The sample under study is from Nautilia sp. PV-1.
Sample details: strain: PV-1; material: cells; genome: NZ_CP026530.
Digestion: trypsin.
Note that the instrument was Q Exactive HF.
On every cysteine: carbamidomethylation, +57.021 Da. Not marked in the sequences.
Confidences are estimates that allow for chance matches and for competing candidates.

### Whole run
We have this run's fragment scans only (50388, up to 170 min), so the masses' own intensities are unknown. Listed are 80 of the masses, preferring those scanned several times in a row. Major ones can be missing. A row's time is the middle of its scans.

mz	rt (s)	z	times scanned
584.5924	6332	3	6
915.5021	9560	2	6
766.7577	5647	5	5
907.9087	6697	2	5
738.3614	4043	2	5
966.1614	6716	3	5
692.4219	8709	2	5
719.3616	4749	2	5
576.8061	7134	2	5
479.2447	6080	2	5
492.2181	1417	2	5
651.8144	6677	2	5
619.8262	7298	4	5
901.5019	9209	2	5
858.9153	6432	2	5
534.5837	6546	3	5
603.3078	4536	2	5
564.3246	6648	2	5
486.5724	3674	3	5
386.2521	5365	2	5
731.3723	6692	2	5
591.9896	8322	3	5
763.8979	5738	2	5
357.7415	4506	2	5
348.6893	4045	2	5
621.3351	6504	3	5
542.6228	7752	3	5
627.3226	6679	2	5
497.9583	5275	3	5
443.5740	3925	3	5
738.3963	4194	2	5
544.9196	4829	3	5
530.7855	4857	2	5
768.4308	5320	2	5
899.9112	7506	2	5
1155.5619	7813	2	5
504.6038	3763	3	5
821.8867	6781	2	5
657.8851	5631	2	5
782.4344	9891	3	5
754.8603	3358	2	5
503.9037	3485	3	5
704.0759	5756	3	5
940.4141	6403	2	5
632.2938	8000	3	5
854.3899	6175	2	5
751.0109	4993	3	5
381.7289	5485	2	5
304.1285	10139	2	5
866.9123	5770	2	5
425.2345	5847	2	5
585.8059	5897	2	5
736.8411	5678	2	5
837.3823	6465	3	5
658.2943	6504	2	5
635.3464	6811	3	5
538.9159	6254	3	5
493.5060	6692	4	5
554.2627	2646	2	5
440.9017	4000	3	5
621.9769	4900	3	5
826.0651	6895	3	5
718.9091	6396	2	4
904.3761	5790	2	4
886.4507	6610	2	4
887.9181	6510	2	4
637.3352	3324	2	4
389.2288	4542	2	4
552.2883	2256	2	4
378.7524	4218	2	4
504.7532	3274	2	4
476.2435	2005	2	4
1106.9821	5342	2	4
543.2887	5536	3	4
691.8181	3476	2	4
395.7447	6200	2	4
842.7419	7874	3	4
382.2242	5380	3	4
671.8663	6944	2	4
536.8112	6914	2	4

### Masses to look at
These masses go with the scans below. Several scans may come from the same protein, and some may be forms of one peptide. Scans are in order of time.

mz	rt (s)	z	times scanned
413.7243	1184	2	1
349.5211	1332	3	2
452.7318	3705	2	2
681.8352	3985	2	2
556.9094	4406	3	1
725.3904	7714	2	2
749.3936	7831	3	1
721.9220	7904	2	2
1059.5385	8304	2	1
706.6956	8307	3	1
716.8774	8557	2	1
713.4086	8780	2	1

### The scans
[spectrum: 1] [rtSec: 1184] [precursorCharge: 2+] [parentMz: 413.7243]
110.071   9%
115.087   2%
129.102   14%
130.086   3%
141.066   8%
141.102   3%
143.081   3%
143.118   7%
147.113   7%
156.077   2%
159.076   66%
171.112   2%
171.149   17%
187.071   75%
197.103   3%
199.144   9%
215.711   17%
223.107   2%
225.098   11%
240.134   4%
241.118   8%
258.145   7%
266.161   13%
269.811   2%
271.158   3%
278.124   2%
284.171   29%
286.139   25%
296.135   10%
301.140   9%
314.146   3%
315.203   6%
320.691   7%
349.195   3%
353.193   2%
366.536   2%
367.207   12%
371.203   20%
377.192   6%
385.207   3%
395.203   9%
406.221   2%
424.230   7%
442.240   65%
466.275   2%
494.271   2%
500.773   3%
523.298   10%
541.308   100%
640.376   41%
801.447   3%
Ranked matches:
- DAVVASHK	0.99
Explained peaks: 110.071: imm H; 129.102: y1-H2O; 130.086: y1-NH3; 143.118: internal-AV-CO; 147.113: y1; 159.076: a2; 171.112: internal-AV; 171.149: internal-VV-CO; 187.071: b2; 197.103: internal-SH-CO; 199.144: internal-VV; 225.098: internal-SH; 258.145: a3; 266.161: y2-H2O; 271.158: y5++; 278.124: internal-ASH-H2O; 284.171: y2; 286.139: b3; 296.135: internal-ASH; 320.691: y6++; 353.193: y3-H2O; 371.203: y3; 385.207: b4; 395.203: internal-VASH; 424.230: y4-H2O; 442.240: y4; 523.298: y5-H2O; 541.308: y5; 640.376: y6

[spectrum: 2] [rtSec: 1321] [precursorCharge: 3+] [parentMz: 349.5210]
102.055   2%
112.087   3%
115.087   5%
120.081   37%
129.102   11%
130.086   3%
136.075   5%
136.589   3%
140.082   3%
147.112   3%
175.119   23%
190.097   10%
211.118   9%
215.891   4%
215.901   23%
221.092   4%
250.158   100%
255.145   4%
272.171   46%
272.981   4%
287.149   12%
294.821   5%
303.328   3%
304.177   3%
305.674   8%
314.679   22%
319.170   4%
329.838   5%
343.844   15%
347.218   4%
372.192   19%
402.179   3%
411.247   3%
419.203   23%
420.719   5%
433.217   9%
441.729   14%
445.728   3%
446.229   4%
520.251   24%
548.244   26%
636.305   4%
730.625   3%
Ranked matches:
- FRDEARPR	0.99
Explained peaks: 102.055: imm E; 112.087: imm R-NH3; 120.081: imm F; 136.589: y2++; 175.119: y1; 250.158: y4++; 255.145: y2-NH3; 272.171: y2; 287.149: b2-NH3; 304.177: b2; 305.674: y5-H2O++; 314.679: y5++; 343.844: precursor-NH3+++; 372.192: y6++; 402.179: b3-NH3; 411.247: y3-NH3; 419.203: b3; 441.729: y7-NH3++; 520.251: a4; 548.244: b4

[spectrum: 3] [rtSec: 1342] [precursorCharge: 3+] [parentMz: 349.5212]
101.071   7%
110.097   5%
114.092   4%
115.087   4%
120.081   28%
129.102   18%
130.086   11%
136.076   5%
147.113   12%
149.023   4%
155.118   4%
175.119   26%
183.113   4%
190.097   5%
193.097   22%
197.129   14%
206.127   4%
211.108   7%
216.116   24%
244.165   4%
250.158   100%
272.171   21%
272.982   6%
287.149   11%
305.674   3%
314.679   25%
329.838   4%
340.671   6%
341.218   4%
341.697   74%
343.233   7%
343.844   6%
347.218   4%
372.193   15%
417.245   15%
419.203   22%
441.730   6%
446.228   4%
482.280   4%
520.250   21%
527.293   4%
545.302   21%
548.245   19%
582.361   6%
Same precursor as scan 2 and at about the same time. Shared peaks include scan 2's b3, b4, y1, y2, y4++, y5++ and y6++.
Ranked matches:
- FRDEARPR	0.99
Explained peaks: 120.081: imm F; 175.119: y1; 206.127: y3-NH3++; 250.158: y4++; 272.171: y2; 287.149: b2-NH3; 305.674: y5-H2O++; 314.679: y5++; 343.844: precursor-NH3+++; 372.193: y6++; 419.203: b3; 441.730: y7-NH3++; 482.280: y4-NH3; 520.250: a4; 548.245: b4

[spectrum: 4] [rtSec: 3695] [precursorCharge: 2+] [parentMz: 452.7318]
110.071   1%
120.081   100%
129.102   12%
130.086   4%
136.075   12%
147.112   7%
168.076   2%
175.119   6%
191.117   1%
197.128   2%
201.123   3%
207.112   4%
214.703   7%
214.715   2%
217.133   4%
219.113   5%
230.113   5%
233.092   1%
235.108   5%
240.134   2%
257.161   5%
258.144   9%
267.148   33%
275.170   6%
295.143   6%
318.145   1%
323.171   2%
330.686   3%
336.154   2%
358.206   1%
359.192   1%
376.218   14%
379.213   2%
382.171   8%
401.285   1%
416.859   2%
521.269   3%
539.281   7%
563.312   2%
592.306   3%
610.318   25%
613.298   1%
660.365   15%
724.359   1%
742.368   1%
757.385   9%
Ranked matches:
- FFAYTQK	0.99
Explained peaks: 120.081: imm F; 129.102: y1-H2O; 130.086: y1-NH3; 136.075: imm Y; 147.112: y1; 191.117: internal-FA-CO; 207.112: internal-AY-CO; 219.113: internal-FA; 230.113: internal-TQ; 235.108: internal-AY; 257.161: y2-H2O; 258.144: y2-NH3; 267.148: a2; 275.170: y2; 295.143: b2; 318.145: internal-AYT-H2O; 336.154: internal-AYT; 358.206: y3-H2O; 359.192: y3-NH3; 376.218: y3; 521.269: y4-H2O; 539.281: y4; 592.306: y5-H2O; 610.318: y5; 757.385: y6

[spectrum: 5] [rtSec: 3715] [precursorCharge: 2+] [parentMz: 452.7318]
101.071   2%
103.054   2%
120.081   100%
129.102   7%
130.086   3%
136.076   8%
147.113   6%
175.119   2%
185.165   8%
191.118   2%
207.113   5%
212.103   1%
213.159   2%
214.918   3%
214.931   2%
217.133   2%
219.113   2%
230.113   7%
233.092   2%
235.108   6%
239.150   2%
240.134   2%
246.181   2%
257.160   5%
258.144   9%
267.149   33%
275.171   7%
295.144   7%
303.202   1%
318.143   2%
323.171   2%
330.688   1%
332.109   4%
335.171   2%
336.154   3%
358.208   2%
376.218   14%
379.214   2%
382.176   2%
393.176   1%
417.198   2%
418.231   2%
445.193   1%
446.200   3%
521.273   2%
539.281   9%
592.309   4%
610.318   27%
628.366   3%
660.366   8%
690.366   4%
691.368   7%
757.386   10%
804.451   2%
The same precursor as scan 4 and at about the same time. Shared peaks include that scan's b2, y1, y2, y3, y4, y5 and y6.
Ranked matches:
- FFAYTQK	0.99
Explained peaks: 101.071: imm Q; 120.081: imm F; 129.102: y1-H2O; 130.086: y1-NH3; 136.076: imm Y; 147.113: y1; 191.118: internal-FA-CO; 207.113: internal-AY-CO; 212.103: internal-TQ-H2O; 219.113: internal-FA; 230.113: internal-TQ; 235.108: internal-AY; 257.160: y2-H2O; 258.144: y2-NH3; 267.149: a2; 275.171: y2; 295.144: b2; 318.143: internal-AYT-H2O; 336.154: internal-AYT; 358.208: y3-H2O; 376.218: y3; 382.176: internal-FAY; 393.176: internal-YTQ; 521.273: y4-H2O; 539.281: y4; 592.309: y5-H2O; 610.318: y5; 757.386: y6

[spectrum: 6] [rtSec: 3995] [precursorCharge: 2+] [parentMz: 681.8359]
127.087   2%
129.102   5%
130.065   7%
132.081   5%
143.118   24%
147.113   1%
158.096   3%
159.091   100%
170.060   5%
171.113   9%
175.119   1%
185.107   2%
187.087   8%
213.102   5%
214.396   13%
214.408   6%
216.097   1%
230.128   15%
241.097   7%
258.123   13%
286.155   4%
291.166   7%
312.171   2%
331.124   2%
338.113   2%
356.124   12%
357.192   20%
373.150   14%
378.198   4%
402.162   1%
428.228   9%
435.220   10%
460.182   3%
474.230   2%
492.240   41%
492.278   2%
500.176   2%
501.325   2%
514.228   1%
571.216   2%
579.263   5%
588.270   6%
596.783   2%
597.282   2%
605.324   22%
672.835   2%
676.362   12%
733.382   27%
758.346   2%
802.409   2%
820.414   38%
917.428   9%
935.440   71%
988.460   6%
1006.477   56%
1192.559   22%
Ranked matches:
- AVWADSGAIGGSGSK	0.99
Explained peaks: 129.102: y1-H2O; 143.118: a2; 147.113: y1; 159.091: imm W; 171.113: b2; 216.097: internal-SGA; 230.128: internal-WA-CO; 258.123: internal-WA; 286.155: internal-VW; 291.166: y3; 331.124: internal-ADSG; 357.192: b3; 373.150: internal-WAD; 378.198: y4; 428.228: b4; 435.220: y5; 460.182: internal-WADS; 474.230: y6-H2O; 492.240: y6; 588.270: y13-NH3++; 596.783: y13++; 597.282: y13++ isotope; 605.324: y7; 672.835: precursor-H2O++; 676.362: y8; 733.382: y9; 758.346: b8; 802.409: y10-H2O; 820.414: y10; 917.428: y11-H2O; 935.440: y11; 988.460: y12-H2O; 1006.477: y12; 1192.559: y13

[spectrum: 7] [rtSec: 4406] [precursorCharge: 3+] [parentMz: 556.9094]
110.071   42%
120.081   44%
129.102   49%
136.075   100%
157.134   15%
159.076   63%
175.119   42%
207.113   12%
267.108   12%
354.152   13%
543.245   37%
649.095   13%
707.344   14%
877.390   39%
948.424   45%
Ranked matches:
- DAYSFHATEEDLDR	0.90
Explained peaks: 110.071: imm H; 120.081: imm F; 136.075: imm Y; 159.076: a2; 175.119: y1; 543.245: y9++; 877.390: y7; 948.424: y8

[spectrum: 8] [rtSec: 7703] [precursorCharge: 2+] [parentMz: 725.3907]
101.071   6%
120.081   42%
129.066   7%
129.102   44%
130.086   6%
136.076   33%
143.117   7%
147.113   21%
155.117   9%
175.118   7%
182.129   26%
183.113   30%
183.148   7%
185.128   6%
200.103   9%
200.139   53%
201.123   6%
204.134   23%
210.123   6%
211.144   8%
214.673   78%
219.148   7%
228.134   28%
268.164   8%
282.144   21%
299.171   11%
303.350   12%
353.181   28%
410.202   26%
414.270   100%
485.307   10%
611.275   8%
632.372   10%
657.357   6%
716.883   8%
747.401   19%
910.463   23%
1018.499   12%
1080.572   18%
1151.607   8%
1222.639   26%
Ranked matches:
- QVAAGIYDFAPLGK	0.99
Explained peaks: 101.071: a1; 120.081: imm F; 129.066: internal-AG; 129.102: y1-H2O; 130.086: y1-NH3; 136.076: imm Y; 147.113: y1; 183.148: internal-PL-CO; 200.103: internal-AAG; 200.139: a2; 204.134: y2; 210.123: b2-H2O; 211.144: internal-PL; 228.134: b2; 268.164: internal-PLG; 282.144: b3-NH3; 299.171: b3; 353.181: b4-NH3; 410.202: b5-NH3; 414.270: y4; 485.307: y5; 632.372: y6; 747.401: y7; 910.463: y8; 1018.499: b10-H2O; 1080.572: y10; 1151.607: y11; 1222.639: y12

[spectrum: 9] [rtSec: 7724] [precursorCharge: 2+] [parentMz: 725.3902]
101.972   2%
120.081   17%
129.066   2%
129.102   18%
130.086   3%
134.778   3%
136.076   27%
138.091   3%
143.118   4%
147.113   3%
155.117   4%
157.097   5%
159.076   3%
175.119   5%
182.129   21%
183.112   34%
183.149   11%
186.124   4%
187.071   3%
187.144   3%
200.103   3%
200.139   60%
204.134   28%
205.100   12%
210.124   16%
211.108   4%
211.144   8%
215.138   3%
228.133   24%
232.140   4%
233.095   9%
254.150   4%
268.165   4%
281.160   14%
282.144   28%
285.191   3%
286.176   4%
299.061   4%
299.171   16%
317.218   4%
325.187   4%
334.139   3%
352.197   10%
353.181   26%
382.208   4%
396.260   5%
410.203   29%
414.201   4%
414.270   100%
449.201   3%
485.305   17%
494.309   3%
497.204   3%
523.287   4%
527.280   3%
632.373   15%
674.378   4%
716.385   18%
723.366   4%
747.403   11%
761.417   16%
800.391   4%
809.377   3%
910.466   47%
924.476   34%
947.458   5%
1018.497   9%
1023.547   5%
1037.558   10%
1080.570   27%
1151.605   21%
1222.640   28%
The same precursor as scan 8 and at about the same time. Recurring here: scan 8's y4, y5, y6, y7, y8, y10, y11 and y12.
Ranked matches:
- QVAAGIYDFAPLGK	0.99
Explained peaks: 120.081: imm F; 129.066: internal-AG; 129.102: y1-H2O; 130.086: y1-NH3; 136.076: imm Y; 147.113: y1; 183.149: internal-PL-CO; 186.124: y2-H2O; 200.103: internal-AAG; 200.139: a2; 204.134: y2; 210.124: b2-H2O; 211.108: b2-NH3; 211.144: internal-PL; 228.133: b2; 268.165: internal-PLG; 281.160: b3-H2O; 282.144: b3-NH3; 299.171: b3; 317.218: y3; 334.139: internal-DFA; 352.197: b4-H2O; 353.181: b4-NH3; 396.260: y4-H2O; 410.203: b5-NH3; 414.270: y4; 449.201: internal-GIYD; 485.305: y5; 497.204: internal-YDFA; 523.287: b6-NH3; 632.373: y6; 716.385: precursor-H2O++; 747.403: y7; 800.391: b8-H2O; 910.466: y8; 947.458: b9-H2O; 1018.497: b10-H2O; 1023.547: y9; 1080.570: y10; 1151.605: y11; 1222.640: y12

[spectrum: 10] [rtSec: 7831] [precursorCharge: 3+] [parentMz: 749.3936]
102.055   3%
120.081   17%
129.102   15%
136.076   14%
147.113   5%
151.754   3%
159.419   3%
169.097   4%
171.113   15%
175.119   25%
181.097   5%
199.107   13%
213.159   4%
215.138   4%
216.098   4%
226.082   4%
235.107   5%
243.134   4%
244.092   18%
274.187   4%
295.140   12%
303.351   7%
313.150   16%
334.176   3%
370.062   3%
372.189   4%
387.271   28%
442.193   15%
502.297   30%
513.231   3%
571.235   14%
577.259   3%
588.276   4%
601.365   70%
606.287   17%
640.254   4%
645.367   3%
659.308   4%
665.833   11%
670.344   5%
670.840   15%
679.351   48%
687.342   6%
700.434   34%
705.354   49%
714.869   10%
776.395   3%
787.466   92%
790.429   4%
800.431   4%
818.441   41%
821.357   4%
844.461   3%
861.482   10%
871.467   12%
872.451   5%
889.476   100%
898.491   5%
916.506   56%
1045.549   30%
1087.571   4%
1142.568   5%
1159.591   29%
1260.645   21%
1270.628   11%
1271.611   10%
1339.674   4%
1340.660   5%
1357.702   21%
Ranked matches:
- KDQSFVLAPTNEESVVDLVR	0.99
Explained peaks: 102.055: imm E; 120.081: imm F; 169.097: internal-AP; 171.113: internal-PT-CO; 175.119: y1; 181.097: internal-PT-H2O; 199.107: internal-PT; 213.159: internal-VL; 216.098: internal-QS; 235.107: internal-SF; 244.092: internal-DQ; 274.187: y2; 295.140: internal-PTN-H2O; 313.150: internal-PTN; 334.176: internal-SFV; 372.189: b3; 387.271: y3; 442.193: b4-NH3; 502.297: y4; 571.235: internal-PTNEE; 588.276: b5-H2O; 601.365: y5; 606.287: b5; 665.833: b12++; 670.344: y12-H2O++; 670.840: y12-NH3++; 679.351: y12++; 687.342: b6-H2O; 700.434: y6; 705.354: b6; 714.869: y13++; 787.466: y7; 800.431: b7-H2O; 818.441: b7; 861.482: a8; 871.467: b8-H2O; 872.451: b8-NH3; 889.476: b8; 898.491: y8-H2O; 916.506: y8; 1045.549: y9; 1087.571: b10; 1142.568: y10-NH3; 1159.591: y10; 1260.645: y11; 1339.674: y12-H2O; 1340.660: y12-NH3; 1357.702: y12

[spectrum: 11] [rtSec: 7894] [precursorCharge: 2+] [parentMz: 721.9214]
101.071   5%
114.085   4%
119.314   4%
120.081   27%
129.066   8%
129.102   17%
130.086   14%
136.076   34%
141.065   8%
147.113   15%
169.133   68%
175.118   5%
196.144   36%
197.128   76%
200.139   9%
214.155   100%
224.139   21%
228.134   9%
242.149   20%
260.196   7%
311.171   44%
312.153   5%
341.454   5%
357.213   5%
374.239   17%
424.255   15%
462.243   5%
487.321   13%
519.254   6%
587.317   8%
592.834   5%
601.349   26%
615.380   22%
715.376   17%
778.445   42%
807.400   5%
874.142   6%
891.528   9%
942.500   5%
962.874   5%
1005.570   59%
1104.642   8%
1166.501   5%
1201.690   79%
Ranked matches:
- QLPVNLYQINLK	0.99
Explained peaks: 101.071: a1; 129.102: y1-H2O; 130.086: y1-NH3; 136.076: imm Y; 147.113: y1; 169.133: internal-PV-CO; 197.128: internal-PV; 200.139: internal-NL-CO; 214.155: a2; 224.139: b2-H2O; 228.134: internal-NL; 242.149: b2; 260.196: y2; 311.171: internal-PVN; 357.213: y3-NH3; 374.239: y3; 424.255: internal-LPVN; 487.321: y4; 519.254: internal-NLYQ; 587.317: internal-PVNLY; 592.834: y10-NH3++; 601.349: y10++; 615.380: y5; 715.376: internal-PVNLYQ; 778.445: y6; 891.528: y7; 1005.570: y8; 1104.642: y9; 1201.690: y10

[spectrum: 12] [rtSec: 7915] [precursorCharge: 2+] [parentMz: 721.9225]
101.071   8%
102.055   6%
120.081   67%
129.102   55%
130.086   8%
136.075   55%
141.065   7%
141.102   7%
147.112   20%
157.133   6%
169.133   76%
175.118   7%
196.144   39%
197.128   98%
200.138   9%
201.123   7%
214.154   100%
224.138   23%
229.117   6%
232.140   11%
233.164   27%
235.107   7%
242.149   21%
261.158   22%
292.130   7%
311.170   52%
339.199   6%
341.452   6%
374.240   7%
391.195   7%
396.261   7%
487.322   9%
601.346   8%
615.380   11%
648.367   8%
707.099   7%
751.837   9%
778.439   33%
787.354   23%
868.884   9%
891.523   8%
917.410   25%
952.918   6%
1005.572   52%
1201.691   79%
Same precursor as scan 11 and at about the same time. The peaks in common include scan 11's y3, y4, y5, y6, y7, y8, y10 and y10++.
Ranked matches:
- QLPVNLYQINLK	0.99
Explained peaks: 101.071: a1; 129.102: y1-H2O; 130.086: y1-NH3; 136.075: imm Y; 147.112: y1; 169.133: internal-PV-CO; 197.128: internal-PV; 214.154: a2; 224.138: b2-H2O; 242.149: b2; 292.130: internal-YQ; 311.170: internal-PVN; 339.199: b3; 374.240: y3; 391.195: internal-NLY; 487.322: y4; 601.346: y10++; 615.380: y5; 648.367: b6-NH3; 778.439: y6; 891.523: y7; 1005.572: y8; 1201.691: y10

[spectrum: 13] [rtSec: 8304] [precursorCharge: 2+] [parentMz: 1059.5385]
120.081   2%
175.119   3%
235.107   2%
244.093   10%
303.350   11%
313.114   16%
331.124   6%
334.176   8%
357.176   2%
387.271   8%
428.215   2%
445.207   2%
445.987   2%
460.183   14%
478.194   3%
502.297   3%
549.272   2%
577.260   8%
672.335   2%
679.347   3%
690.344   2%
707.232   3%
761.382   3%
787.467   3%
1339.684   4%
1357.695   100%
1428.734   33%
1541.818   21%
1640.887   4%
Against scan 10, the neutral mass is about 128.10 Da lighter. Shared peaks include scan 10's y1, y3, y4, y7, y12 and y12++. Shifted by that mass: that scan's b3 to 244.093 (b2 here), b5 to 478.194 (b4 here), b6 to 577.260 (b5 here), b7 to 690.344 (b6 here), b8 to 761.382 (b7 here).
Ranked matches:
- DQSFVLAPTNEESVVDLVR	0.99
Explained peaks: 120.081: imm F; 175.119: y1; 235.107: internal-SF; 244.093: b2; 313.114: b3-H2O; 331.124: b3; 334.176: internal-SFV; 387.271: y3; 460.183: b4-H2O; 478.194: b4; 502.297: y4; 577.260: b5; 672.335: b6-H2O; 679.347: y12++; 690.344: b6; 761.382: b7; 787.467: y7; 1339.684: y12-H2O; 1357.695: y12; 1428.734: y13; 1541.818: y14; 1640.887: y15

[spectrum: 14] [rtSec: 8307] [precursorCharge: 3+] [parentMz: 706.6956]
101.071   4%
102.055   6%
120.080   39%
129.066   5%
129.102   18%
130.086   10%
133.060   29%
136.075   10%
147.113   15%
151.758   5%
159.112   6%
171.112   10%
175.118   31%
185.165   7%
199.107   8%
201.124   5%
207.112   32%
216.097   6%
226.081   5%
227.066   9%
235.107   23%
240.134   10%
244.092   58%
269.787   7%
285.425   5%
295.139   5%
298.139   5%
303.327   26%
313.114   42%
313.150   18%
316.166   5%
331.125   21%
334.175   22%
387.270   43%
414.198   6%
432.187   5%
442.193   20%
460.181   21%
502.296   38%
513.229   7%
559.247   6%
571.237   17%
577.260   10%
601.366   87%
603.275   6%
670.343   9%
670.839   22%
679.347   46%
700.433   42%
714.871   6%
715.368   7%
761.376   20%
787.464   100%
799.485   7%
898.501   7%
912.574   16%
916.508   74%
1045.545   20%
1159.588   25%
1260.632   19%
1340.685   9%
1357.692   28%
Same neutral mass as scan 13, at another charge and at about the same time. Recurring here: that scan's b5, b7, y1, y3, y4, y7, y12 and y12++.
Ranked matches:
- DQSFVLAPTNEESVVDLVR	0.99
Explained peaks: 101.071: imm Q; 102.055: imm E; 120.080: imm F; 171.112: internal-PT-CO; 175.118: y1; 199.107: internal-PT; 207.112: internal-SF-CO; 216.097: a2; 226.081: b2-H2O; 227.066: b2-NH3; 235.107: internal-SF; 244.092: b2; 295.139: internal-PTN-H2O; 313.114: b3-H2O; 313.150: internal-PTN; 316.166: internal-SFV-H2O; 331.125: b3; 334.175: internal-SFV; 387.270: y3; 442.193: internal-PTNE; 460.181: b4-H2O; 502.296: y4; 559.247: b5-H2O; 571.237: internal-PTNEE; 577.260: b5; 601.366: y5; 670.343: y12-H2O++; 670.839: y12-NH3++; 679.347: y12++; 700.433: y6; 714.871: y13++; 715.368: y13++ isotope; 761.376: b7; 787.464: y7; 898.501: y8-H2O; 916.508: y8; 1045.545: y9; 1159.588: y10; 1260.632: y11; 1357.692: y12

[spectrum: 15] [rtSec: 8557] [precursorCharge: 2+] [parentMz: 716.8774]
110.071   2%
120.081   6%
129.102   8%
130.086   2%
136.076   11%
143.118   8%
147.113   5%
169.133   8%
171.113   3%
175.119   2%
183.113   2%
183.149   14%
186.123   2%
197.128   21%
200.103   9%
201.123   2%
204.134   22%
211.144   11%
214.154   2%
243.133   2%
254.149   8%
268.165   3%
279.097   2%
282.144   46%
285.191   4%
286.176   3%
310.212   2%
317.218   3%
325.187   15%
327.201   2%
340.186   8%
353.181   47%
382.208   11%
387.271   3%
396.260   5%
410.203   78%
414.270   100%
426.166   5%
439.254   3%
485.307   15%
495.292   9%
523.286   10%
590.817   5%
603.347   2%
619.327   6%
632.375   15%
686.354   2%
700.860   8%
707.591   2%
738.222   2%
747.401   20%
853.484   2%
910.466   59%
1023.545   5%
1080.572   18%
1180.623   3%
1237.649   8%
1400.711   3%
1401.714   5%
Compared with scan 9, this peptide measures about 17.03 Da lighter. Shared peaks include scan 9's y3, y4, y5, y6, y7, y8, y9 and y10. Shifted by that mass: scan 9's b3 to 282.144.
Ranked matches:
- (-17.03)-QVAAGIYDFAPLGK	0.99
Explained peaks: 120.081: imm F; 129.102: y1-H2O; 130.086: y1-NH3; 136.076: imm Y; 143.118: internal-VA-CO; 147.113: y1; 171.113: internal-VA; 183.113: a2; 183.149: internal-PL-CO; 186.123: y2-H2O; 200.103: internal-AAG; 204.134: y2; 211.144: internal-PL; 254.149: a3; 268.165: internal-PLG; 279.097: internal-YD; 282.144: b3; 317.218: y3; 325.187: a4; 353.181: b4; 382.208: a5; 396.260: y4-H2O; 410.203: b5; 414.270: y4; 426.166: internal-YDF; 485.307: y5; 495.292: a6; 523.286: b6; 632.375: y6; 686.354: b7; 747.401: y7; 910.466: y8; 1023.545: y9; 1080.572: y10

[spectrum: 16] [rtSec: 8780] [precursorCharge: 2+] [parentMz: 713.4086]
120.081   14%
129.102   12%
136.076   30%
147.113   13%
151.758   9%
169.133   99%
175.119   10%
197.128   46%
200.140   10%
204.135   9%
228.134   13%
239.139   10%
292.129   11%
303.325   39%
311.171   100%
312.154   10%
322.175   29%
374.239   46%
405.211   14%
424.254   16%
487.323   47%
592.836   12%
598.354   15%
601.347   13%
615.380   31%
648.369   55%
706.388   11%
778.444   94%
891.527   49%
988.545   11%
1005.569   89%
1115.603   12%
Relative to scan 11, this peptide measures about 17.03 Da lighter. Recurring here: that scan's y1, y3, y4, y5, y6, y7, y8 and y10++.
Ranked matches:
- (-17.03)-QLPVNLYQINLK	0.99
Explained peaks: 129.102: y1-H2O; 136.076: imm Y; 147.113: y1; 197.128: a2; 200.140: internal-NL-CO; 228.134: internal-NL; 292.129: internal-YQ; 311.171: internal-PVN; 322.175: b3; 374.239: y3; 405.211: internal-LYQ; 424.254: internal-LPVN; 487.323: y4; 592.836: y10-NH3++; 598.354: y5-NH3; 601.347: y10++; 615.380: y5; 648.369: b6; 778.444: y6; 891.527: y7; 988.545: y8-NH3; 1005.569: y8

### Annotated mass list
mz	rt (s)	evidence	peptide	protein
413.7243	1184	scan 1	DAVVASHK	proS
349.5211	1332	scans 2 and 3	FRDEARPR	proS
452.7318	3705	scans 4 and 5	FFAYTQK	proS
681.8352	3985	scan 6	AVWADSGAIGGSGSK	proS
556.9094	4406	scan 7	DAYSFHATEEDLDR	proS
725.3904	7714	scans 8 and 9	QVAAGIYDFAPLGK	proS
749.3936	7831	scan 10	KDQSFVLAPTNEESVVDLVR	proS
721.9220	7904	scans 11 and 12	QLPVNLYQINLK	proS
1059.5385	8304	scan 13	DQSFVLAPTNEESVVDLVR	proS
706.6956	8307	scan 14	DQSFVLAPTNEESVVDLVR	proS
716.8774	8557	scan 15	(-17.03)-QVAAGIYDFAPLGK	proS
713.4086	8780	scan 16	(-17.03)-QLPVNLYQINLK	proS

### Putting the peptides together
- Scans 1, 2, 3, 4, 5, 6, 7, 8, 9, 10, 11, 12, 13, 14, 15 and 16: 9 peptides of Proline--tRNA ligase (proS, B9LA07, Nautilia profundicola). These scans cover residues 6-12, 17-24, 34-47, 100-119, 127-146, 159-172 and 194-208 of its 574 residues.